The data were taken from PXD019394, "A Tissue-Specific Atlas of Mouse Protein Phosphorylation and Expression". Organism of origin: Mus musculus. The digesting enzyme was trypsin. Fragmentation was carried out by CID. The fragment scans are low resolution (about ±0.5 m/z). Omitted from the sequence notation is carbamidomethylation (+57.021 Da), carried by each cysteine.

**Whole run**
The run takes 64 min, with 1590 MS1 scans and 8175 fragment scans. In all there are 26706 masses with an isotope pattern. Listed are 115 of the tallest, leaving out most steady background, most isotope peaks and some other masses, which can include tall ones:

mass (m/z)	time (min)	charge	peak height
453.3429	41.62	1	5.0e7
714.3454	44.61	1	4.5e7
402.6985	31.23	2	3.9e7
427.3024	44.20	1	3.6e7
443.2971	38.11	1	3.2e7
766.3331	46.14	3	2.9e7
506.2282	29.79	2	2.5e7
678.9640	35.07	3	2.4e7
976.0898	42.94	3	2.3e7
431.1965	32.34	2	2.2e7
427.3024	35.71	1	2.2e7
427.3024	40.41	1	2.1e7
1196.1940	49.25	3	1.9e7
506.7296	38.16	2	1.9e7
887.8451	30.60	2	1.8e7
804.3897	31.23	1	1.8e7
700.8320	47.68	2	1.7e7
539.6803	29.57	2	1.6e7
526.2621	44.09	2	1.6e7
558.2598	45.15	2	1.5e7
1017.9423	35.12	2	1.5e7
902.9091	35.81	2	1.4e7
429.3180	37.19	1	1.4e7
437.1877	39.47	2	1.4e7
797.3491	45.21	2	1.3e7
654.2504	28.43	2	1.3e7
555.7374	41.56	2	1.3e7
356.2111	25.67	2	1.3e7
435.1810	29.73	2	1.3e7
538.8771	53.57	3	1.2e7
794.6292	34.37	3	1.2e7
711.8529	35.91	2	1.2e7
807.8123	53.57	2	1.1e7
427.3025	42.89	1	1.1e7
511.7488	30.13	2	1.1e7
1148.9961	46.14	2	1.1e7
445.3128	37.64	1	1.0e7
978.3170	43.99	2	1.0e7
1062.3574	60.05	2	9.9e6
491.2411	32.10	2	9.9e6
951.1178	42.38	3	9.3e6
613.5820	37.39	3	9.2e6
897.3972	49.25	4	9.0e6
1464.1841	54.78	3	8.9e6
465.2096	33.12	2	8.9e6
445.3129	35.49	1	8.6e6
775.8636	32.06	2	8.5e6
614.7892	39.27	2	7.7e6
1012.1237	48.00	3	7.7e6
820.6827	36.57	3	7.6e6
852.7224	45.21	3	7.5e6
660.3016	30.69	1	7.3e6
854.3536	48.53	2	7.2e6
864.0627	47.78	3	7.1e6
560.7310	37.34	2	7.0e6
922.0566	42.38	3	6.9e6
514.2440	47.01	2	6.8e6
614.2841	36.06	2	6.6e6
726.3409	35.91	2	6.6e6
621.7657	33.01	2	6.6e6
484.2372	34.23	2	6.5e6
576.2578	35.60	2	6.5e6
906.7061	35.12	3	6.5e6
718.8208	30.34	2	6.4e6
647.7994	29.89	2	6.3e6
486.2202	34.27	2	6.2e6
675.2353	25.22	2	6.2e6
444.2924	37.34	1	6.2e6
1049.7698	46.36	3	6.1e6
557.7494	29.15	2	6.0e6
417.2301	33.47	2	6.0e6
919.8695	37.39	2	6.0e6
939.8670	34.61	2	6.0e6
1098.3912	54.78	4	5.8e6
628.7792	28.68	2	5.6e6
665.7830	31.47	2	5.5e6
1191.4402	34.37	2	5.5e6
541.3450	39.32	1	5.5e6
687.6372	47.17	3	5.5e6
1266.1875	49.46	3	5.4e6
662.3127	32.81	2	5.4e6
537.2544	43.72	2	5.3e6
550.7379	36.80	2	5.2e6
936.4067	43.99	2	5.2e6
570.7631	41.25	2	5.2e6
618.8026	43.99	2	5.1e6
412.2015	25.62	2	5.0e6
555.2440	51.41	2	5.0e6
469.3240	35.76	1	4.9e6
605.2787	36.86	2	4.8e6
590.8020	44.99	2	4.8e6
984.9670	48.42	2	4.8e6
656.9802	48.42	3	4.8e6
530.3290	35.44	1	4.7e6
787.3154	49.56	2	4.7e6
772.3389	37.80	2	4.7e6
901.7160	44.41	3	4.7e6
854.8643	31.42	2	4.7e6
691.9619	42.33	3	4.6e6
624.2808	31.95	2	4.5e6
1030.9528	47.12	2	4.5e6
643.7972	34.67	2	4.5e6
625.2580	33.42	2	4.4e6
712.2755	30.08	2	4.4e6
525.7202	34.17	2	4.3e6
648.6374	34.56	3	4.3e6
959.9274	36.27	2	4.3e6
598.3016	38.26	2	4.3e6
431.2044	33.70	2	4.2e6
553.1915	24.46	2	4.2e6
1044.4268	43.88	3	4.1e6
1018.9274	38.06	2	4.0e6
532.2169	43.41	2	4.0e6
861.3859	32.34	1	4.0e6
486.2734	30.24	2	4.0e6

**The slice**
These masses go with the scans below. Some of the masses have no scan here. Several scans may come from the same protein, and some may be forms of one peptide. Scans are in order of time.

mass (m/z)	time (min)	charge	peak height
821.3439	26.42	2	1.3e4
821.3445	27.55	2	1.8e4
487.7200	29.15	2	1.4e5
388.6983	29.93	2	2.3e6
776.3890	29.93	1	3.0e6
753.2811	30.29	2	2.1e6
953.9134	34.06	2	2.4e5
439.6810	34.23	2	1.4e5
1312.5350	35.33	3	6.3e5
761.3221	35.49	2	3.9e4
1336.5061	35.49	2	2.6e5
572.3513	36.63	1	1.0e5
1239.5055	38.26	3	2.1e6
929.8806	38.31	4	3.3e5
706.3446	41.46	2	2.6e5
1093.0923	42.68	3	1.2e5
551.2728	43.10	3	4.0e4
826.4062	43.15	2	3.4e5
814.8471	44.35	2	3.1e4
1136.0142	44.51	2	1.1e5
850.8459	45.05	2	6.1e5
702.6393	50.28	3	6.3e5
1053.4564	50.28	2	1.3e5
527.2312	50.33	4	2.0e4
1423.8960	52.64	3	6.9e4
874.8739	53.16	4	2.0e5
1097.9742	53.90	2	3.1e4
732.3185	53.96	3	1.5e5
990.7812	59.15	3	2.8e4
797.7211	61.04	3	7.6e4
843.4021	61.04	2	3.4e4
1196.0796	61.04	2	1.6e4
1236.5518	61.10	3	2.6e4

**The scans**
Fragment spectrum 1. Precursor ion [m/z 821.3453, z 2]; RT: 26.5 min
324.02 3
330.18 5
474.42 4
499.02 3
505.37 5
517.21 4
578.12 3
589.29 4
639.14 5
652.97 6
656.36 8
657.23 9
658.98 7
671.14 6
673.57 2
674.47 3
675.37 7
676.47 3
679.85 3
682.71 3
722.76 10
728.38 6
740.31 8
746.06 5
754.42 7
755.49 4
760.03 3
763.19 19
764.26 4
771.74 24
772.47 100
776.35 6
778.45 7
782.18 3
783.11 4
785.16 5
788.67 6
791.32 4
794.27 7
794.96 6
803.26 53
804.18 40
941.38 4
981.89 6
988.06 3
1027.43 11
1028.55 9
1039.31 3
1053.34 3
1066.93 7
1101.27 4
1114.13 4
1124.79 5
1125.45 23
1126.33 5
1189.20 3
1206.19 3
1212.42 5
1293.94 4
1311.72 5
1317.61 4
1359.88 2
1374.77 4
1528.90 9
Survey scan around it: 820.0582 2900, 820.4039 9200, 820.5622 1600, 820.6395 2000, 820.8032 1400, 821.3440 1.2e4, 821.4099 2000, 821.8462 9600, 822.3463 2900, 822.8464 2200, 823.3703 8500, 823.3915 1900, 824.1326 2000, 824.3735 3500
Marked peaks: 505.37 is y5, 517.21 is b6, 671.14 is b8, 740.31 is b9-98, 772.47 is prec-98^2+, 1027.43 is y11-98, 1039.31 is b12-98, 1125.45 is y11, 1212.42 is y12
Putative peptide: APSSSSPGS[Phospho]PMASSPSK
Assignment confidence: almost certain, 98%

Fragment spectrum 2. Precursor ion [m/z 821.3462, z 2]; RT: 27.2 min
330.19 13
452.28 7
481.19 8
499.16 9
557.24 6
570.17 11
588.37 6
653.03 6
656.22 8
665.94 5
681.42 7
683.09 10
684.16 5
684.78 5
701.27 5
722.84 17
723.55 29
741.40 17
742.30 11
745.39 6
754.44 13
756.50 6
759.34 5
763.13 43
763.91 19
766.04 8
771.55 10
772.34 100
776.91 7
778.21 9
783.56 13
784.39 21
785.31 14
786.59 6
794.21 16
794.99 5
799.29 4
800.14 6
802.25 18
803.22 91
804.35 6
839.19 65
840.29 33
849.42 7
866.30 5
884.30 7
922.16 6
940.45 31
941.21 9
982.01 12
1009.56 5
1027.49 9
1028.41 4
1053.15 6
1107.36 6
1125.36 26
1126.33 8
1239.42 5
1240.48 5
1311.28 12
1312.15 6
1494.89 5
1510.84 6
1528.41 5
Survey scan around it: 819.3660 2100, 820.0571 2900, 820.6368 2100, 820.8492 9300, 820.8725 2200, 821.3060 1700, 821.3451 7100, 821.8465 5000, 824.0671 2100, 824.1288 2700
Marked peaks: 481.19 is y4-17, 499.16 is b6-18, 656.22 is y6, 772.34 is prec-98^2+, 866.30 is y8-18, 884.30 is y8, 1027.49 is y11-98, 1107.36 is y11-18, 1125.36 is y11, 1126.33 is y11 iso1, 1311.28 is b14, 1312.15 is b14 iso1
Putative peptide: APSSSSPGSPMASS[Phospho]PSK
Assignment confidence: more likely than not, 70%
Alternative assignments: APSSSSPGSPMAS[Phospho]SPSK - less likely, 10%; EGSQGELTPANS[Phospho]QSR at M+1 - less likely, 5%; APSSSSPGSPMASSPS[Phospho]K - less likely, 5%

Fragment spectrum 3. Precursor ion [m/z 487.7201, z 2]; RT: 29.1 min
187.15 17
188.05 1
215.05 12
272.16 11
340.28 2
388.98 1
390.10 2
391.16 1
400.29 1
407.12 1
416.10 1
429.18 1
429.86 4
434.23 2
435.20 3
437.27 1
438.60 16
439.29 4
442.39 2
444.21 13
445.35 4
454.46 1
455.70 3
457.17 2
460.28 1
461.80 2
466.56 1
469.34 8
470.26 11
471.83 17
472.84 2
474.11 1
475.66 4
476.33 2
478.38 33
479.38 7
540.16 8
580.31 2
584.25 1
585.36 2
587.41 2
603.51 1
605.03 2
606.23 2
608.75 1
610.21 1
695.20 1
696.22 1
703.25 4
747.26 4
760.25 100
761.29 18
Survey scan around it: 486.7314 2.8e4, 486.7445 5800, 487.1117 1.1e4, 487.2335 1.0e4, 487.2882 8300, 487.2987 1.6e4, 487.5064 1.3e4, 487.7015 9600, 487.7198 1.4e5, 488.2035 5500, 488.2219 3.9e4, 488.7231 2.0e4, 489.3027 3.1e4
Marked peaks: 187.15 is a2, 215.05 is b2, 272.16 is y2 or b3, 435.20 is b4, 438.60 is prec-98^2+, 439.29 is y3, 478.38 is prec-18^2+, 540.16 is y4, 760.25 is y6, 761.29 is y6 iso1
Putative peptide: TIGYTS[Phospho]PR
Assignment confidence: highly likely, 90%

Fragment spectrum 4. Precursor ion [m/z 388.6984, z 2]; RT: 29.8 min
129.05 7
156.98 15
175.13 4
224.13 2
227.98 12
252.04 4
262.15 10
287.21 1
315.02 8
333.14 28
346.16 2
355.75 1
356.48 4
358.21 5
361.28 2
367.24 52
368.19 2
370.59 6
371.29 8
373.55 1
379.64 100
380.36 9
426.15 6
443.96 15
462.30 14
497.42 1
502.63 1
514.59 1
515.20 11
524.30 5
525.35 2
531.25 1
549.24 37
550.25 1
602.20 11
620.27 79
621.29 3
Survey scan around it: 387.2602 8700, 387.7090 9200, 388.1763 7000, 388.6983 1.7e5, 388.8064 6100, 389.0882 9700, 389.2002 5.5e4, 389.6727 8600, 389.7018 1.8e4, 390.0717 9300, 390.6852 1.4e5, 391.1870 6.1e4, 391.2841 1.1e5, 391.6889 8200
Marked peaks: 156.98 is y1-18, 175.13 is y1, 227.98 is b2, 262.15 is y2, 315.02 is b3, 333.14 is y3, 379.64 is prec-18^2+, 426.15 is b4-18, 462.30 is y4, 515.20 is b5, 549.24 is y5, 550.25 is y5 iso1, 602.20 is b6
Putative peptide: INSEASR
Assignment confidence: highly likely, 95%

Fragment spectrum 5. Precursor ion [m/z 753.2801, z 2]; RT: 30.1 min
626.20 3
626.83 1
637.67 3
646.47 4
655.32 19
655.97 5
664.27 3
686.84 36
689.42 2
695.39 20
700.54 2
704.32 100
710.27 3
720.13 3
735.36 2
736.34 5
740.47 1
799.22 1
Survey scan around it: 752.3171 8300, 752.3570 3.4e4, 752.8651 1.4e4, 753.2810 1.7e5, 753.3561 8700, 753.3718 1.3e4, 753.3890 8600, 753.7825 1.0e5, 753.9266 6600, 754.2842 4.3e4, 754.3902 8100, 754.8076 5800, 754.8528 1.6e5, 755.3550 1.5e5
Marked peaks: 695.39 is y6-17, 704.32 is prec-98^2+
Putative peptide: SS[Phospho]DGS[Phospho]LSHEDLAK
Assignment confidence: less likely, 15%
Alternative assignments: S[Phospho]SDGS[Phospho]LSHEDLAK - less likely, 15%; SS[Phospho]DGSLS[Phospho]HEDLAK - less likely, 10%; S[Phospho]SDGSLS[Phospho]HEDLAK - less likely, 10%
Positional isomers that this scan does not fully resolve.

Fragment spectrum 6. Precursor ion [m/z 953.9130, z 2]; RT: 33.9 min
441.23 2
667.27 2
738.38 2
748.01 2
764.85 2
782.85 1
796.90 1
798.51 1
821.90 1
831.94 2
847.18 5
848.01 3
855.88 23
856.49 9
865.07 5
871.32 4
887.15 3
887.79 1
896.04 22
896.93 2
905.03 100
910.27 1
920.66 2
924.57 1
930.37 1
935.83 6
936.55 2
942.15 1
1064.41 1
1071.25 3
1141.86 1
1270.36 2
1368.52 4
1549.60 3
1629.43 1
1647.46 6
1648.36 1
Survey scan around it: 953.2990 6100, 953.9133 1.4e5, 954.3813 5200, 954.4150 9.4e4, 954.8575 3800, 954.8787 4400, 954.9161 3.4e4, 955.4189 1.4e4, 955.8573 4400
Marked peaks: 441.23 is b6-98, 667.27 is b8-98, 831.94 is b18-98^2+, 847.18 is y16^2+, 871.32 is y8, 905.03 is prec-98^2+, 1071.25 is y10, 1368.52 is y13, 1549.60 is b17-98, 1647.46 is b17, 1648.36 is b17 iso1
Putative peptide: GGVTGS[Phospho]PEASISGS[Phospho]KGDLK
Assignment confidence: about even, 45%
Alternative assignments: GGVTGS[Phospho]PEASIS[Phospho]GSKGDLK - about even, 40%; GGVTGS[Phospho]PEAS[Phospho]ISGSKGDLK - less likely, 10%
Positional isomers that this scan does not fully resolve.

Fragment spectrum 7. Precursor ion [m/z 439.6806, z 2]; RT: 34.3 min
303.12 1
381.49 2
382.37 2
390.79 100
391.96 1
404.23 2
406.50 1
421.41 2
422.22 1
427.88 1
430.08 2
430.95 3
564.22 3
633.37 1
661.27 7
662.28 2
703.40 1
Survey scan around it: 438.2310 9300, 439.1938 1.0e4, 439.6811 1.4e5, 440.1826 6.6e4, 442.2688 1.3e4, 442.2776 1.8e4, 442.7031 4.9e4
Marked peaks: none made
Putative peptide: no peptide assigned

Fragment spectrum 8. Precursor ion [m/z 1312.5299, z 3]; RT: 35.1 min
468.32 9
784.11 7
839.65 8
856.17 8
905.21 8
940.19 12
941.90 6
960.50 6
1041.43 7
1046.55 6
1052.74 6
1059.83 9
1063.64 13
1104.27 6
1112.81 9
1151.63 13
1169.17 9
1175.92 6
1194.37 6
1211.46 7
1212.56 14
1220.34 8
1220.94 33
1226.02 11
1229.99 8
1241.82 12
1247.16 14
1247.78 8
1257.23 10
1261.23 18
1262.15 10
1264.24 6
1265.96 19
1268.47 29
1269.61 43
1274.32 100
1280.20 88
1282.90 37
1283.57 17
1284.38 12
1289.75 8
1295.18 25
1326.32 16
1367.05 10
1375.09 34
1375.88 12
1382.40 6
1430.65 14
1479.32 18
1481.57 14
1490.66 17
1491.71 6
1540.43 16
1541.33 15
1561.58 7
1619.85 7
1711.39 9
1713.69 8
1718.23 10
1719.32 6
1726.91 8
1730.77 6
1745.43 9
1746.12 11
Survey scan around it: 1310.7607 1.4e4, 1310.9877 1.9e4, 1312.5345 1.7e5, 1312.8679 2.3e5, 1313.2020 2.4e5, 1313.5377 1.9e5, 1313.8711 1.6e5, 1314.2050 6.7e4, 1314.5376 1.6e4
Marked peaks: 468.32 is b5-17, 784.11 is y13^2+, 1041.43 is b10-17, 1046.55 is y9-98, 1212.56 is b33^3+, 1220.34 is b23-98^2+, 1220.94 is y22-98^2+, 1268.47 is b24-98^2+ or b34^3+, 1280.20 is prec-98^3+, 1283.57 is b12-17, 1284.38 is b12-17 iso1, 1326.32 is y24-98^2+, 1375.09 is y24^2+, 1382.40 is y12-17, 1430.65 is y25-18^2+, 1540.43 is y27^2+, 1619.85 is y29-98^2+, 1745.43 is b32-18^2+
Putative peptide: QADVADQQTTELPAENGETENQS[Phospho]PASEEEKEAKS[Phospho]D
Assignment confidence: about even, 45%
Alternative assignments: QADVADQQTTELPAENGETENQSPAS[Phospho]EEEKEAKS[Phospho]D - less likely, 20%; QADVADQQTTELPAENGETENQS[Phospho]PAS[Phospho]EEEKEAKSD - less likely, 15%; QADVADQQTTELPAENGET[Phospho]ENQS[Phospho]PASEEEKEAKSD - less likely, 5%
Positional isomers that this scan does not fully resolve.

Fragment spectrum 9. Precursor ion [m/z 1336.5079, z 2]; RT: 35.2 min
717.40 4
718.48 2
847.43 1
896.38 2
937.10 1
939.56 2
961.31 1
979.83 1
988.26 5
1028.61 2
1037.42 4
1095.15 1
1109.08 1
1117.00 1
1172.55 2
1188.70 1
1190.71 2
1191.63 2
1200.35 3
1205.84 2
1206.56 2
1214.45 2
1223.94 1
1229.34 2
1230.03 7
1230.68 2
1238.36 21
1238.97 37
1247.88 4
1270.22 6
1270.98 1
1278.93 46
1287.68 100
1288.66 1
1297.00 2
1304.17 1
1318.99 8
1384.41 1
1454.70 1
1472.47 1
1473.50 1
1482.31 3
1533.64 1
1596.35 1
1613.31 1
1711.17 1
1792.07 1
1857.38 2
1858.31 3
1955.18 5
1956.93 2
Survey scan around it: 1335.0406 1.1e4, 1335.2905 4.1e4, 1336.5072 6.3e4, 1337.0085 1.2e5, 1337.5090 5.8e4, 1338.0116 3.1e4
Marked peaks: 717.40 is y6, 718.48 is y6 iso1, 896.38 is y14^2+, 988.26 is y16-98^2+, 1200.35 is b10, 1214.45 is b21-98^2+, 1287.68 is prec-98^2+, 1384.41 is b12-98, 1482.31 is b12, 1857.38 is b16-98, 1858.31 is b16-98 iso1
Putative peptide: [Gln->pyro-Glu]-QNGSNDS[Phospho]DRYS[Phospho]DNDEDSKIELK
Assignment confidence: more likely than not, 70%
Alternative assignments: [Gln->pyro-Glu]-QNGS[Phospho]NDSDRYS[Phospho]DNDEDSKIELK - less likely, 20%; [Gln->pyro-Glu]-QNGSNDSDRY[Phospho]S[Phospho]DNDEDSKIELK - less likely, 5%
Positional isomers that this scan does not fully resolve.

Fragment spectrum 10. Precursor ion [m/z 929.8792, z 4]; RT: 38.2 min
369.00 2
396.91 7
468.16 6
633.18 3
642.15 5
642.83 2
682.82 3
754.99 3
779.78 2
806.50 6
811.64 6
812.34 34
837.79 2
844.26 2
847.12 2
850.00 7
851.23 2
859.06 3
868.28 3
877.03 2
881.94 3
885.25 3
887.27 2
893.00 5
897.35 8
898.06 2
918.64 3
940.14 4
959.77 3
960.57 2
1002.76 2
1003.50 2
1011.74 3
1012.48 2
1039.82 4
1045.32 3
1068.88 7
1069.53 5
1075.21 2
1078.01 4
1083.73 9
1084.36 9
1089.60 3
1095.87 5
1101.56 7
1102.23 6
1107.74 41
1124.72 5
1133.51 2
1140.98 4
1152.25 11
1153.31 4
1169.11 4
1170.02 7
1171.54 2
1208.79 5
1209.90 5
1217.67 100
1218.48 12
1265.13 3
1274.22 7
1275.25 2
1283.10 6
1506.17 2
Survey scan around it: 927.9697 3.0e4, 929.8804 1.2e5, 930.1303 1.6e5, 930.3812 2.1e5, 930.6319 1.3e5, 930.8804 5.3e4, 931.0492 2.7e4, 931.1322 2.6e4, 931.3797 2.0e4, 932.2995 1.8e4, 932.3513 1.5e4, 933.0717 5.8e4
Marked peaks: 396.91 is b4, 812.34 is y21^3+, 918.64 is y15^2+, 940.14 is b9, 1011.74 is y17^2+, 1068.88 is y18^2+, 1083.73 is y28^3+, 1084.36 is y19-98^2+, 1107.74 is y30-98^3+ or y29^3+, 1152.25 is b11-18, 1153.31 is b11-18 iso1, 1217.67 is y21^2+
Putative peptide: [Gln->pyro-Glu]-QADVADQQTTELPAENGETENQS[Phospho]PAS[Phospho]EEEKEAK
Assignment confidence: highly likely, 90%
Alternative assignments: [Gln->pyro-Glu]-QADVADQQTTELPAENGET[Phospho]ENQS[Phospho]PASEEEKEAK - less likely, 5%
Positional isomers that this scan does not fully resolve.

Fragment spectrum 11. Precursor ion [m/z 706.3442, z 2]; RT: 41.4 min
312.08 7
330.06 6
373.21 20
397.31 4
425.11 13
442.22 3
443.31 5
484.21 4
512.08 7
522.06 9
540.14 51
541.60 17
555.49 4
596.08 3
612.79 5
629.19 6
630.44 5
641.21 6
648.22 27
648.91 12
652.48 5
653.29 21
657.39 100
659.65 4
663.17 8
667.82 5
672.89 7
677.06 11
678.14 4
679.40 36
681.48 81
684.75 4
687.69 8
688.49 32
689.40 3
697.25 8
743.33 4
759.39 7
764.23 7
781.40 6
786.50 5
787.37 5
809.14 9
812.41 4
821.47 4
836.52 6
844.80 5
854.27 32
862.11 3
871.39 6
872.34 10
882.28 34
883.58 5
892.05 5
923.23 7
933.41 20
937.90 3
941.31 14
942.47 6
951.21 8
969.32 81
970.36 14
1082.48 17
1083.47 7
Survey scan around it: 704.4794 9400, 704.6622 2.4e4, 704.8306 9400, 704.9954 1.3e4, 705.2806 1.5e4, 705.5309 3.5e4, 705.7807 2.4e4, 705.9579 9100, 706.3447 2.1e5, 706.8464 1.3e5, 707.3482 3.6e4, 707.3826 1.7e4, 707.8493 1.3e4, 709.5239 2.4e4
Marked peaks: 312.08 is b3-18, 330.06 is b3, 373.21 is y3, 425.11 is b4-18, 442.22 is y4-98, 443.31 is b4, 512.08 is b5-18, 522.06 is y4-18, 540.14 is y4, 541.60 is y9^2+, 653.29 is y5, 657.39 is prec-98^2+, 759.39 is b7, 764.23 is y6-17, 781.40 is y6, 854.27 is b8-18, 871.39 is y8-98, 872.34 is b8, 882.28 is y7, 941.31 is b9-98, 942.47 is b9-98 iso1, 969.32 is y8, 970.36 is y8 iso1, 1082.48 is y9, 1083.47 is y9 iso1
Putative peptide: ESIISTQLS[Phospho]PTR
Assignment confidence: highly likely, 95%

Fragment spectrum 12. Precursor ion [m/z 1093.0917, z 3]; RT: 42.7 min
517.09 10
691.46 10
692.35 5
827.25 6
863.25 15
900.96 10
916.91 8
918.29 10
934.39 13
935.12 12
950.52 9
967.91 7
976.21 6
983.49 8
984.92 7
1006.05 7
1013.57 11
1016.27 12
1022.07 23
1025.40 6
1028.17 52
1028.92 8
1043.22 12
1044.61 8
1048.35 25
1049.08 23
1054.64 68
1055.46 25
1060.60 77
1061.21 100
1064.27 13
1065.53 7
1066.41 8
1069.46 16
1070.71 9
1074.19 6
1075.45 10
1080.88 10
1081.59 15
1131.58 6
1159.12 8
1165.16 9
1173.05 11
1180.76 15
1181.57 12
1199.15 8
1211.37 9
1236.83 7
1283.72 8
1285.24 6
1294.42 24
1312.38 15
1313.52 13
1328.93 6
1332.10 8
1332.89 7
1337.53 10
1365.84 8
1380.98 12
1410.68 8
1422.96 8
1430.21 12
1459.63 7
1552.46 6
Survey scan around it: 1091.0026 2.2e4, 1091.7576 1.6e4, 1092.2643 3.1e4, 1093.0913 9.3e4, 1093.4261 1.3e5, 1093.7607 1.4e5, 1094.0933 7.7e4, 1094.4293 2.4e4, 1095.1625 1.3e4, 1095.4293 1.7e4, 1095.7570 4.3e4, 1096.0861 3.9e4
Marked peaks: 517.09 is b5, 863.25 is y9, 918.29 is b9, 934.39 is b17-98^2+, 950.52 is y10, 983.49 is b17^2+, 984.92 is b18-98^2+, 1013.57 is y19^2+, 1060.60 is prec-98^3+, 1064.27 is y11, 1069.46 is y29^3+, 1131.58 is y21-98^2+, 1159.12 is b21-98^2+, 1180.76 is y21^2+ or y22-98^2+, 1211.37 is y12, 1312.38 is y13, 1313.52 is y13 iso1, 1337.53 is y24^2+ or b24^2+, 1365.84 is b25^2+, 1380.98 is y25^2+, 1459.63 is b28-98^2+
Putative peptide: AGWSDSSQVS[Phospho]S[Phospho]PERDSETFNSGDSGLGDSR
Assignment confidence: highly likely, 85%
Alternative assignments: AGWSDSSQVS[Phospho]SPERDS[Phospho]ETFNSGDSGLGDSR - less likely, 5%; AGWSDSSQVSS[Phospho]PERDS[Phospho]ETFNSGDSGLGDSR - less likely, 5%
Positional isomers that this scan does not fully resolve.

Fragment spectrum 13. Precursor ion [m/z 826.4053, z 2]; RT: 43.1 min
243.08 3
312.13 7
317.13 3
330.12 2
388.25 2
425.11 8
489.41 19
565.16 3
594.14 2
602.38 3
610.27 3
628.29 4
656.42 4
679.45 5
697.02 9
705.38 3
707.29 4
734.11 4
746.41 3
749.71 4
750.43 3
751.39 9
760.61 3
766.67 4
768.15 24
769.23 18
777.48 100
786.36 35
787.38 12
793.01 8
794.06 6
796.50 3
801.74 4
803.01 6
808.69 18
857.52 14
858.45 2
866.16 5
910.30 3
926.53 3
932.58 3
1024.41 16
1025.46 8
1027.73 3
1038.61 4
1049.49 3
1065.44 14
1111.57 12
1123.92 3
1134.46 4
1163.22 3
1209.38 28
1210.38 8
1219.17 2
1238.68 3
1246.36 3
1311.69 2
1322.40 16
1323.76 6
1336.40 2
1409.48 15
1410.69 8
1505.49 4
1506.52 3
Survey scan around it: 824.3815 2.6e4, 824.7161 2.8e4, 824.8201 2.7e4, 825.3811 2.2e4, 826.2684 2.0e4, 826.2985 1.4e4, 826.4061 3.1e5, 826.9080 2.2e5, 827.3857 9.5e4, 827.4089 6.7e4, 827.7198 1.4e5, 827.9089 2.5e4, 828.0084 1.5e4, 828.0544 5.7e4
Marked peaks: 312.13 is b3-18, 317.13 is y3, 330.12 is b3, 388.25 is y4, 425.11 is b4-18, 489.41 is y5, 602.38 is y6, 610.27 is b6-18, 628.29 is b6, 656.42 is y14-98^2+, 705.38 is y14^2+, 768.15 is b8-98, 777.48 is prec-98^2+, 786.36 is y8, 787.38 is y8 iso1, 857.52 is y9, 858.45 is y9 iso1, 866.16 is b8, 926.53 is y10-98, 1024.41 is y10, 1025.46 is y10 iso1, 1065.44 is b11-98, 1111.57 is y12-98, 1134.46 is y11-18, 1163.22 is b11, 1209.38 is y12, 1210.38 is y12 iso1, 1246.36 is b12-18, 1311.69 is y14-98, 1322.40 is y13, 1409.48 is y14, 1505.49 is b15, 1506.52 is b15 iso1
Putative peptide: NQSLGQS[Phospho]APSLTAGLK
Assignment confidence: highly likely, 95%

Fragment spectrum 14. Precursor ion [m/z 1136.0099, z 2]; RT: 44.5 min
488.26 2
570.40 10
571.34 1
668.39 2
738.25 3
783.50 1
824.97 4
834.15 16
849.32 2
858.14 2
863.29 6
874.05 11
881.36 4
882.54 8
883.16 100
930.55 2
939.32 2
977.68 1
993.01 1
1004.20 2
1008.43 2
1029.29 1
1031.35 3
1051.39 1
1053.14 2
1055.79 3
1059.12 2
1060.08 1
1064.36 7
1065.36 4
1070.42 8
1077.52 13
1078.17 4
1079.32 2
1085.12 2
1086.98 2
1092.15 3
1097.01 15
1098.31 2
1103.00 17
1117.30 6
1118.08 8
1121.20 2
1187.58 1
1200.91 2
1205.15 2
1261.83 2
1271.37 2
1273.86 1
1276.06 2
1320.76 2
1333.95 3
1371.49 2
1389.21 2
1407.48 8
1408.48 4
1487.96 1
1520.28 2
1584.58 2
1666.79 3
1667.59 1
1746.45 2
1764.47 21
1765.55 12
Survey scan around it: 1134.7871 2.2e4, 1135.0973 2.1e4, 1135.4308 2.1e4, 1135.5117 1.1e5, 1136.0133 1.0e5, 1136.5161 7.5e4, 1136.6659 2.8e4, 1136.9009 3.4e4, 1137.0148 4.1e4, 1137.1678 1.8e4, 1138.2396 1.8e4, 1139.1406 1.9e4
Marked peaks: 488.26 is b5-18, 570.40 is y6, 571.34 is y6 iso1, 834.15 is y17^2+ or y18-98^2+, 874.05 is y18-18^2+, 881.36 is y9, 883.16 is y18^2+, 1031.35 is b10, 1092.15 is y22^2+, 1407.48 is y15, 1408.48 is y15 iso1, 1666.79 is y18-98, 1764.47 is y18, 1765.55 is y18 iso1
Putative peptide: SMSSIPPYPASSLAGSS[Phospho]PPGSGR at M+1
Assignment confidence: more likely than not, 80%
Alternative assignments: SMSSIPPYPASSLAGS[Phospho]SPPGSGR at M+1 - less likely, 20%
Positional isomers that this scan does not fully resolve.

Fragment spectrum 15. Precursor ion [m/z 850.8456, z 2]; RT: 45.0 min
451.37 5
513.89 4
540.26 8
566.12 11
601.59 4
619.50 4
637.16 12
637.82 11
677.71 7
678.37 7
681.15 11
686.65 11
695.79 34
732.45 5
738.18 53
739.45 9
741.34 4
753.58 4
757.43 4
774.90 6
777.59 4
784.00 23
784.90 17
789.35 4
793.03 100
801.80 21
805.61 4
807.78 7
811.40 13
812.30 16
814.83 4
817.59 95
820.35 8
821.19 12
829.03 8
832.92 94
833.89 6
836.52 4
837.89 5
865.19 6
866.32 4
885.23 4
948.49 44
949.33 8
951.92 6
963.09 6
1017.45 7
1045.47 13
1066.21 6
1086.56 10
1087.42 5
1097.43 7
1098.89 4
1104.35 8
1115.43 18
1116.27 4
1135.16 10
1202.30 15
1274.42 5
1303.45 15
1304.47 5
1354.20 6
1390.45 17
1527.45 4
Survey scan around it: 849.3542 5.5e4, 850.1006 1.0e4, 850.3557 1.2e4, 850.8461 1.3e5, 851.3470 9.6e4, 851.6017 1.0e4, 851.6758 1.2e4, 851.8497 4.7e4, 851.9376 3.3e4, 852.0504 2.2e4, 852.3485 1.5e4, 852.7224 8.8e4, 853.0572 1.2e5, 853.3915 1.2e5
Marked peaks: 566.12 is y4, 601.59 is y10^2+, 681.15 is y5, 686.65 is y12-18^2+, 695.79 is y12^2+, 738.18 is y6, 801.80 is prec-98^2+, 865.19 is b8-98, 866.32 is b8-98 iso1, 948.49 is y8, 949.33 is y8 iso1, 1017.45 is y9-98, 1097.43 is y9-18, 1104.35 is y10-98, 1115.43 is y9, 1116.27 is y9 iso1, 1202.30 is y10, 1303.45 is y11, 1304.47 is y11 iso1, 1390.45 is y12
Putative peptide: FYSTSS[Phospho]PIGDDFER
Assignment confidence: almost certain, 99%

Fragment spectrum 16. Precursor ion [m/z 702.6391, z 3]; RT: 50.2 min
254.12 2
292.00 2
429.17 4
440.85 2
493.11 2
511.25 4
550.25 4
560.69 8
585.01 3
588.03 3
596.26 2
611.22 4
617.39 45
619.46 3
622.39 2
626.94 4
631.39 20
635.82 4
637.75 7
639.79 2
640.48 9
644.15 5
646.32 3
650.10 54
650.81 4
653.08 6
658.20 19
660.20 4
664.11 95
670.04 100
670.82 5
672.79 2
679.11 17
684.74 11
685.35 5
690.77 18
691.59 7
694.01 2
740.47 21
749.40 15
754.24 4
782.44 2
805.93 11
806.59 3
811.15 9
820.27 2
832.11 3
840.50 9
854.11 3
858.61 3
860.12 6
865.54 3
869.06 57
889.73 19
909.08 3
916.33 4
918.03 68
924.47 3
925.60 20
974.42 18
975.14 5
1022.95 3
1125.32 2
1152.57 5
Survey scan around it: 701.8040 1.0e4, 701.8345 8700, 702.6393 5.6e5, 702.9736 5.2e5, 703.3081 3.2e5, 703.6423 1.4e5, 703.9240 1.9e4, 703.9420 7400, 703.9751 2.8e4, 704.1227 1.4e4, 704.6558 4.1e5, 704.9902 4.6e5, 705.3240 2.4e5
Marked peaks: 254.12 is b3-18, 511.25 is b6-98, 596.26 is y5, 617.39 is y18-98^3+, 635.82 is y13-98^2+, 640.48 is b7-98, 650.10 is y18^3+, 670.04 is prec-98^3+, 679.11 is y19^3+, 684.74 is y13^2+, 740.47 is y14-18^2+, 749.40 is y14^2+, 754.24 is y7, 805.93 is y15^2+, 840.50 is y16-98^2+, 869.06 is y17-98^2+, 889.73 is y16^2+, 918.03 is y17^2+, 924.47 is b9, 925.60 is y18-98^2+ or b10-98, 974.42 is y18^2+, 1152.57 is b11
Putative peptide: ASLGS[Phospho]LEGEVEAEASS[Phospho]PKGK
Assignment confidence: highly likely, 95%
Alternative assignments: ASLGS[Phospho]LEGEVEAEAS[Phospho]SPKGK - less likely, 5%
Positional isomers that this scan does not fully resolve.

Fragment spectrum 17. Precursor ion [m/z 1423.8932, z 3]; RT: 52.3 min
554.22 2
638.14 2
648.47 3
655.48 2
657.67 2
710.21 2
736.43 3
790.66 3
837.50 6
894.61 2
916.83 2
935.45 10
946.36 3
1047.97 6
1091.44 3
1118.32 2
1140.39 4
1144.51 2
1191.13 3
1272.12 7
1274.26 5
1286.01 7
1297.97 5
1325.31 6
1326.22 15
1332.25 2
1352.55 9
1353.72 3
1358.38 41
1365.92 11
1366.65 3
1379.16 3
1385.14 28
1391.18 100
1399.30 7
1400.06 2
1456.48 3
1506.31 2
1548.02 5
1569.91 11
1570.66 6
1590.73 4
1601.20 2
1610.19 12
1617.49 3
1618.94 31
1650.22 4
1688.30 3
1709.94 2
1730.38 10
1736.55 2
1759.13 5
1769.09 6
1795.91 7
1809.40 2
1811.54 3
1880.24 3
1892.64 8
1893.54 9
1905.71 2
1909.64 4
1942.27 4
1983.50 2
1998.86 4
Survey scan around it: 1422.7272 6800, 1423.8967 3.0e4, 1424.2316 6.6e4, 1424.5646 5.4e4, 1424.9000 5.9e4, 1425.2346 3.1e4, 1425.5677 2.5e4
Marked peaks: none made
Putative peptide: no confident match

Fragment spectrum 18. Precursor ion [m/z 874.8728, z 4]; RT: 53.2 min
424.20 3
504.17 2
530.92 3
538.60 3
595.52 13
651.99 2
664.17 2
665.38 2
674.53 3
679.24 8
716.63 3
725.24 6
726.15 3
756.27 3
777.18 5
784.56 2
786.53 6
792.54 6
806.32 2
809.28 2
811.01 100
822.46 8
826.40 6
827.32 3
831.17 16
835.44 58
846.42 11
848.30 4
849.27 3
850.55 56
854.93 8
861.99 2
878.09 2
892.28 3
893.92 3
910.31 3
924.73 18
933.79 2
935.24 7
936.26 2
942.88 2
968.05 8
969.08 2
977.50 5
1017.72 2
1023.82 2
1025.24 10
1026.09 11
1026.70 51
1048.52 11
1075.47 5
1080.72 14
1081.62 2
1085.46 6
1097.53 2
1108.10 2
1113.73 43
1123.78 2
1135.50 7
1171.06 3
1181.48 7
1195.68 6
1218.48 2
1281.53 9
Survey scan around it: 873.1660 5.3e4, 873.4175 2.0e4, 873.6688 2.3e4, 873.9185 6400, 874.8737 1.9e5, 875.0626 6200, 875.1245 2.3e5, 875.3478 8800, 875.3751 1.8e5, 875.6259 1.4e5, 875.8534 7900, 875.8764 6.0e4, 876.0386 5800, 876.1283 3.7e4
Marked peaks: none made
Putative peptide: no confident match

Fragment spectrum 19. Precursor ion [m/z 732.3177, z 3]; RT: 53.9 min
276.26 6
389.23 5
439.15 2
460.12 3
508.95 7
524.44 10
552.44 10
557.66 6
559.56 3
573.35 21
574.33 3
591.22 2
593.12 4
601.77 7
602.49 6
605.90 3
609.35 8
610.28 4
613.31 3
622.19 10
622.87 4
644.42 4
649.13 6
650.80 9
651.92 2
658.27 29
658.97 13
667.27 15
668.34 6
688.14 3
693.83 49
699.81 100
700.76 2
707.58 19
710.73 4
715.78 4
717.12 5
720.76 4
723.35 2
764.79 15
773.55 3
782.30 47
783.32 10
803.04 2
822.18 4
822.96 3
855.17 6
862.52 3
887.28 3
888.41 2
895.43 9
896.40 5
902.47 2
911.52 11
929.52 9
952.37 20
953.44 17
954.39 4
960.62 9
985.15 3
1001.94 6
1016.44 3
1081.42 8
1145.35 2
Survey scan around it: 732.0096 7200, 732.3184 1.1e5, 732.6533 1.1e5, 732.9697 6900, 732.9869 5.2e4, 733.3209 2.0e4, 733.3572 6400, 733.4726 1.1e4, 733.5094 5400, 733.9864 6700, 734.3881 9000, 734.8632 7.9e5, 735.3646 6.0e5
Marked peaks: 389.23 is y3, 508.95 is b10-98^2+, 552.44 is y4, 557.66 is b10^2+, 573.35 is b11-98^2+, 591.22 is b5, 601.77 is b12-98^2+, 605.90 is y10^2+, 622.19 is b11^2+, 650.80 is b12^2+, 658.27 is b13-98^2+, 667.27 is y5, 668.34 is y5 iso1, 699.81 is prec-98^3+, 707.58 is b13^2+, 715.78 is b14-98^2+, 764.79 is b14^2+, 773.55 is b15-98^2+, 782.30 is y6, 783.32 is y6 iso1, 887.28 is b9-98, 895.43 is y7, 896.40 is y7 iso1, 911.52 is b17-98^2+, 929.52 is y16^2+, 952.37 is y8, 960.62 is b17^2+, 1016.44 is b10-98, 1081.42 is y9, 1145.35 is b11-98
Putative peptide: LGS[Phospho]PRGS[Phospho]GLEEGLDDYLTR
Assignment confidence: almost certain, 99%

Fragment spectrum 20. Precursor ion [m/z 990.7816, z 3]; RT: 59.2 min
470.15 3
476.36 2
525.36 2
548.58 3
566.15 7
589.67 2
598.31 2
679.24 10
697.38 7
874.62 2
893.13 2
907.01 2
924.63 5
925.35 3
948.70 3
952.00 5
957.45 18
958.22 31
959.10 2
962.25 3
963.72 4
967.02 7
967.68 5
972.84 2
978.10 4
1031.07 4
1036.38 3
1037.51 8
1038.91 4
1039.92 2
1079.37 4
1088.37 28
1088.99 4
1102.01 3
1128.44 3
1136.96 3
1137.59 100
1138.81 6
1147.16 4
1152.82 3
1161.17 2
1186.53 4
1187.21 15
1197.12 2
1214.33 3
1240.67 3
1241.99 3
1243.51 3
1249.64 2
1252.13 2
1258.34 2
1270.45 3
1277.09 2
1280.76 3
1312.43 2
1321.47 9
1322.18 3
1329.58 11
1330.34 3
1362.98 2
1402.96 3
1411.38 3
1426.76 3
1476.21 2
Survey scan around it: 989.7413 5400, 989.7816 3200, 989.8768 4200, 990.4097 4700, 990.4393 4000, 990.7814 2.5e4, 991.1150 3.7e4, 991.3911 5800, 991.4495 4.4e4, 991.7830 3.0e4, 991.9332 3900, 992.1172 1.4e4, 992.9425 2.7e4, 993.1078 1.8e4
Marked peaks: 476.36 is y4, 598.31 is b7, 679.24 is b8-18, 697.38 is b8, 958.22 is prec-98^3+, 1037.51 is b11, 1137.59 is y19^2+, 1187.21 is y20^2+, 1240.67 is y11-18, 1243.51 is y21^2+, 1252.13 is y22-98^2+, 1280.76 is y23-98^2+, 1321.47 is b24^2+ or b25-98^2+, 1329.58 is y23^2+
Putative peptide: GAALGDLVPSRPPS[Phospho]FS[Phospho]PCPAEDLFPGR
Assignment confidence: more likely than not, 75%
Alternative assignments: GAALGDLVPS[Phospho]RPPSFS[Phospho]PCPAEDLFPGR - less likely, 15%
Positional isomers that this scan does not fully resolve.

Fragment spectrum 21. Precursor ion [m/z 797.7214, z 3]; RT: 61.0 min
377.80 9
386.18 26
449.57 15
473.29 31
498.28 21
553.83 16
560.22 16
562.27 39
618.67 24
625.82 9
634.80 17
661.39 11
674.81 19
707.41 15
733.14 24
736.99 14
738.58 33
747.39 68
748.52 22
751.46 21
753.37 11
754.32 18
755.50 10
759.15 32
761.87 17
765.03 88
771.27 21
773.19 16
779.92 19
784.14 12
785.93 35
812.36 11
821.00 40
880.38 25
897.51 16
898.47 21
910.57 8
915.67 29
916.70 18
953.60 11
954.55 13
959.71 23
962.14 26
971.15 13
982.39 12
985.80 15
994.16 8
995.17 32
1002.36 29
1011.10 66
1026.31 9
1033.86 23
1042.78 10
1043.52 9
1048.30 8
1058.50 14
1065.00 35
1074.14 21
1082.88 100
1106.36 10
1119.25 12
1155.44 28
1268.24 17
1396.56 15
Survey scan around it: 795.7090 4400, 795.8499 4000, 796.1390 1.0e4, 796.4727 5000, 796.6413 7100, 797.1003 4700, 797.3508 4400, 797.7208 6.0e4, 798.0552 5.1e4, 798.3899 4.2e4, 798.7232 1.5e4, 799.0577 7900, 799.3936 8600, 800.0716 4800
Marked peaks: 386.18 is y3, 473.29 is y4, 498.28 is y9^2+, 560.22 is y5, 562.27 is y10^2+, 618.67 is y11^2+, 634.80 is b12^2+, 747.39 is y14^2+, 751.46 is b7, 753.37 is y7-18, 754.32 is y7-17, 755.50 is y7-17 iso1, 761.87 is b15-98^2+, 765.03 is prec-98^3+, 771.27 is y7, 821.00 is y15^2+, 880.38 is b8-18, 898.47 is b8, 954.55 is b19-98^2+, 962.14 is y18-98^2+ or y17^2+, 995.17 is y9, 1011.10 is y18^2+, 1082.88 is y20^2+, 1106.36 is y10-17, 1155.44 is b11, 1396.56 is b13
Putative peptide: LIGSPPWFGSLIQGS[Phospho]PNSSPNR
Assignment confidence: almost certain, 99%

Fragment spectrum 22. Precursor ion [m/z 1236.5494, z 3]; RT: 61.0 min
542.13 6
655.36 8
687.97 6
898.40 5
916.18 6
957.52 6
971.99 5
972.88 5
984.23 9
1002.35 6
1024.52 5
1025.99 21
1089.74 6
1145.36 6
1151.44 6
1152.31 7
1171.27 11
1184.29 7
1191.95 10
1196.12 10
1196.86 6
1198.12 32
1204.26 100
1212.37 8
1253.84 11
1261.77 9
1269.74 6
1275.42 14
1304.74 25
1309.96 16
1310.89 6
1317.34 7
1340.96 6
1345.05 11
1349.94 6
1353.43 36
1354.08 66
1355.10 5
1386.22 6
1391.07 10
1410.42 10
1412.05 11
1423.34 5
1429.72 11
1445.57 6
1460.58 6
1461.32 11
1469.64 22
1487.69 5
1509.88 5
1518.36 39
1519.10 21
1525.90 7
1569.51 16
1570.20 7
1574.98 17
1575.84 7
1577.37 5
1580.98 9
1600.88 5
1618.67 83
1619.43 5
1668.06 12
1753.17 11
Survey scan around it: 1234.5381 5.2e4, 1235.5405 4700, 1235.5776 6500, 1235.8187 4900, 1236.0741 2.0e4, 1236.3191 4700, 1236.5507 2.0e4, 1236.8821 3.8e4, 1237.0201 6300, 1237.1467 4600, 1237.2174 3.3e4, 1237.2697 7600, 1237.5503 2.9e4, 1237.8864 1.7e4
Marked peaks: 655.36 is b7-18, 687.97 is y12^2+, 971.99 is y17-18^2+, 1002.35 is b10, 1089.74 is b11, 1196.12 is y21^2+, 1204.26 is prec-98^3+, 1253.84 is y22^2+, 1304.74 is y24-98^2+, 1309.96 is y23^2+, 1345.05 is y24-17^2+ or y24-18^2+, 1353.43 is y24^2+, 1410.42 is y25^2+, 1412.05 is y26-98^2+, 1460.58 is y26^2+, 1469.64 is y27-98^2+, 1518.36 is y27^2+, 1525.90 is y28-98^2+, 1569.51 is y29-98^2+, 1574.98 is y28^2+, 1580.98 is b29-18^2+, 1618.67 is y29^2+, 1668.06 is y30^2+, 1753.17 is b32^2+
Putative peptide: SASQVSLDTLSLDSMVLEEQAES[Phospho]DGSDS[Phospho]HVLLGK
Assignment confidence: less likely, 20%
Alternative assignments: SASQVSLDTLSLDS[Phospho]MVLEEQAESDGSDS[Phospho]HVLLGK - less likely, 15%; SASQVSLDTLSLDSMVLEEQAES[Phospho]DGS[Phospho]DSHVLLGK - less likely, 15%; SASQVSLDTLSLDSMVLEEQAESDGS[Phospho]DS[Phospho]HVLLGK - less likely, 15%
Positional isomers that this scan does not fully resolve.

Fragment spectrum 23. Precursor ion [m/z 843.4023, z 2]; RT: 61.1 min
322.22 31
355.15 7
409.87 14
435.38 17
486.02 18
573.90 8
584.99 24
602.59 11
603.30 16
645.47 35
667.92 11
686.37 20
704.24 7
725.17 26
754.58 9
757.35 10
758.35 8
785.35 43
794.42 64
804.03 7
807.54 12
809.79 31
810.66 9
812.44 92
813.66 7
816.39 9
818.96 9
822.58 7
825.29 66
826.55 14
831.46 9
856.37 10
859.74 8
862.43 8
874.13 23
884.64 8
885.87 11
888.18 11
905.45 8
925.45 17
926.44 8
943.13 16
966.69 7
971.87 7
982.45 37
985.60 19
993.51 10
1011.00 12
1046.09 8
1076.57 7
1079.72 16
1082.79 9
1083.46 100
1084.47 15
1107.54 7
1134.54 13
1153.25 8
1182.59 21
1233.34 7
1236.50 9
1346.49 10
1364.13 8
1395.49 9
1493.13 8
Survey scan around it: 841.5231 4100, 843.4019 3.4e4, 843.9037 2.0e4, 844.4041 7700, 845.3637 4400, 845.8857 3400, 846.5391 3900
Marked peaks: 322.22 is y2, 355.15 is b3-18, 435.38 is y3, 486.02 is b4-18, 603.30 is b5, 645.47 is y5, 686.37 is b6-18, 704.24 is b6, 794.42 is prec-98^2+, 812.44 is y6, 856.37 is b8-18, 884.64 is y8-98, 925.45 is y7, 926.44 is y7 iso1, 982.45 is y8, 985.60 is y9-98, 1083.46 is y9, 1084.47 is y9 iso1, 1182.59 is y10, 1233.34 is b11-18, 1346.49 is b12-18
Putative peptide: EQDMVTGLS[Phospho]PLLFR
Assignment confidence: almost certain, 99%

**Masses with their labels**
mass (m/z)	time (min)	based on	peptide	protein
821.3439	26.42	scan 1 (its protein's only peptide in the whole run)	APSSSSPGS[Phospho]PMASSPSK	Gbf1 (rests on one peptide)
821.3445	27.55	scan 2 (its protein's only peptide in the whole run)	APSSSSPGSPMASS[Phospho]PSK (site uncertain)	Gbf1 (rests on one peptide)
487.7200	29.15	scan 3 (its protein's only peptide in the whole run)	TIGYTS[Phospho]PR	Kmt2e (rests on one peptide)
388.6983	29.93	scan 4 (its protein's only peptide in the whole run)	INSEASR	Pih1d1 (rests on one peptide)
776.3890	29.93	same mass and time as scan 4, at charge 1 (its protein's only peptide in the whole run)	INSEASR	Pih1d1 (rests on one peptide)
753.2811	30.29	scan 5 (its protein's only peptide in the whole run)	SS[Phospho]DGS[Phospho]LSHEDLAK (only a guess)	Ppfia1, if the peptide is right (rests on one peptide)
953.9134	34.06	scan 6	GGVTGS[Phospho]PEASISGS[Phospho]KGDLK (site uncertain)	Ahnak
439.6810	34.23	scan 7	not assigned	-
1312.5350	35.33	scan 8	QADVADQQTTELPAENGETENQS[Phospho]PASEEEKEAKS[Phospho]D (site uncertain)	Hmgn1
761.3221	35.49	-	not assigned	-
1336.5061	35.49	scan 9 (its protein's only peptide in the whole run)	[Gln->pyro-Glu]-QNGSNDS[Phospho]DRYS[Phospho]DNDEDSKIELK (site uncertain)	Tmpo (rests on one peptide)
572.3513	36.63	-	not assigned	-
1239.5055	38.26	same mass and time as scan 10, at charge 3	[Gln->pyro-Glu]-QADVADQQTTELPAENGETENQS[Phospho]PAS[Phospho]EEEKEAK (site uncertain)	Hmgn1
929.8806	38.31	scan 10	[Gln->pyro-Glu]-QADVADQQTTELPAENGETENQS[Phospho]PAS[Phospho]EEEKEAK (site uncertain)	Hmgn1
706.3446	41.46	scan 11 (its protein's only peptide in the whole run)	ESIISTQLS[Phospho]PTR	Fsip2 (rests on one peptide)
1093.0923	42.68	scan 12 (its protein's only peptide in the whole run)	AGWSDSSQVS[Phospho]S[Phospho]PERDSETFNSGDSGLGDSR (site uncertain)	Caprin2 (rests on one peptide)
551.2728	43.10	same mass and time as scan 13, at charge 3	NQSLGQS[Phospho]APSLTAGLK	Mast2
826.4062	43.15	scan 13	NQSLGQS[Phospho]APSLTAGLK	Mast2
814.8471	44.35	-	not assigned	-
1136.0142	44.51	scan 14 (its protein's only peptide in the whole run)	SMSSIPPYPASSLAGSS[Phospho]PPGSGR at M+1 (site uncertain)	Ppfia1 (rests on one peptide)
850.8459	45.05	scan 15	FYSTSS[Phospho]PIGDDFER	Tex14
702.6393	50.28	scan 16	ASLGS[Phospho]LEGEVEAEASS[Phospho]PKGK (site uncertain)	Ahnak
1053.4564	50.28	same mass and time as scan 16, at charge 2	ASLGS[Phospho]LEGEVEAEASS[Phospho]PKGK (site uncertain)	Ahnak
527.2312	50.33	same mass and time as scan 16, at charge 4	ASLGS[Phospho]LEGEVEAEASS[Phospho]PKGK (site uncertain)	Ahnak
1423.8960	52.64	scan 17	not assigned	-
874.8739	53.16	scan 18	not assigned	-
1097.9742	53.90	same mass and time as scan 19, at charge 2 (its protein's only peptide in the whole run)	LGS[Phospho]PRGS[Phospho]GLEEGLDDYLTR	Cep120 (rests on one peptide)
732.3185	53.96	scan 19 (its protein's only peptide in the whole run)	LGS[Phospho]PRGS[Phospho]GLEEGLDDYLTR	Cep120 (rests on one peptide)
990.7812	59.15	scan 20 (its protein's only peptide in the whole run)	GAALGDLVPSRPPS[Phospho]FS[Phospho]PCPAEDLFPGR (site uncertain)	Lrch4 (rests on one peptide)
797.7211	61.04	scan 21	LIGSPPWFGSLIQGS[Phospho]PNSSPNR	Tex14
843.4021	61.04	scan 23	EQDMVTGLS[Phospho]PLLFR	Mast2
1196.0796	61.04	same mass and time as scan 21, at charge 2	LIGSPPWFGSLIQGS[Phospho]PNSSPNR	Tex14
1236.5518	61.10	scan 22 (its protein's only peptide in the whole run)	SASQVSLDTLSLDSMVLEEQAES[Phospho]DGSDS[Phospho]HVLLGK (only a guess)	Bltp3b, if the peptide is right (rests on one peptide)

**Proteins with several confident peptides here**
- Scans 6 and 16: 2 peptides of AHNAK nucleoprotein (Ahnak, E9Q616). These scans cover residues 5499-5517 and 5521-5540 of its 5656 residues.
- Scans 8 and 10: 2 peptides of Non-histone chromosomal protein HMG-14 (Hmgn1, P18608). These scans cover residues 62-96 of its 96 residues.
- Scans 13 and 23: 2 peptides of non-specific serine/threonine protein kinase (Mast2, B1AST7). These scans cover residues 59-72 and 143-158 of its 1800 residues.
- Scans 15 and 21: 2 peptides of Inactive serine/threonine-protein kinase TEX14 (Tex14, Q7M6U3). These scans cover residues 172-193 and 1055-1068 of its 1450 residues.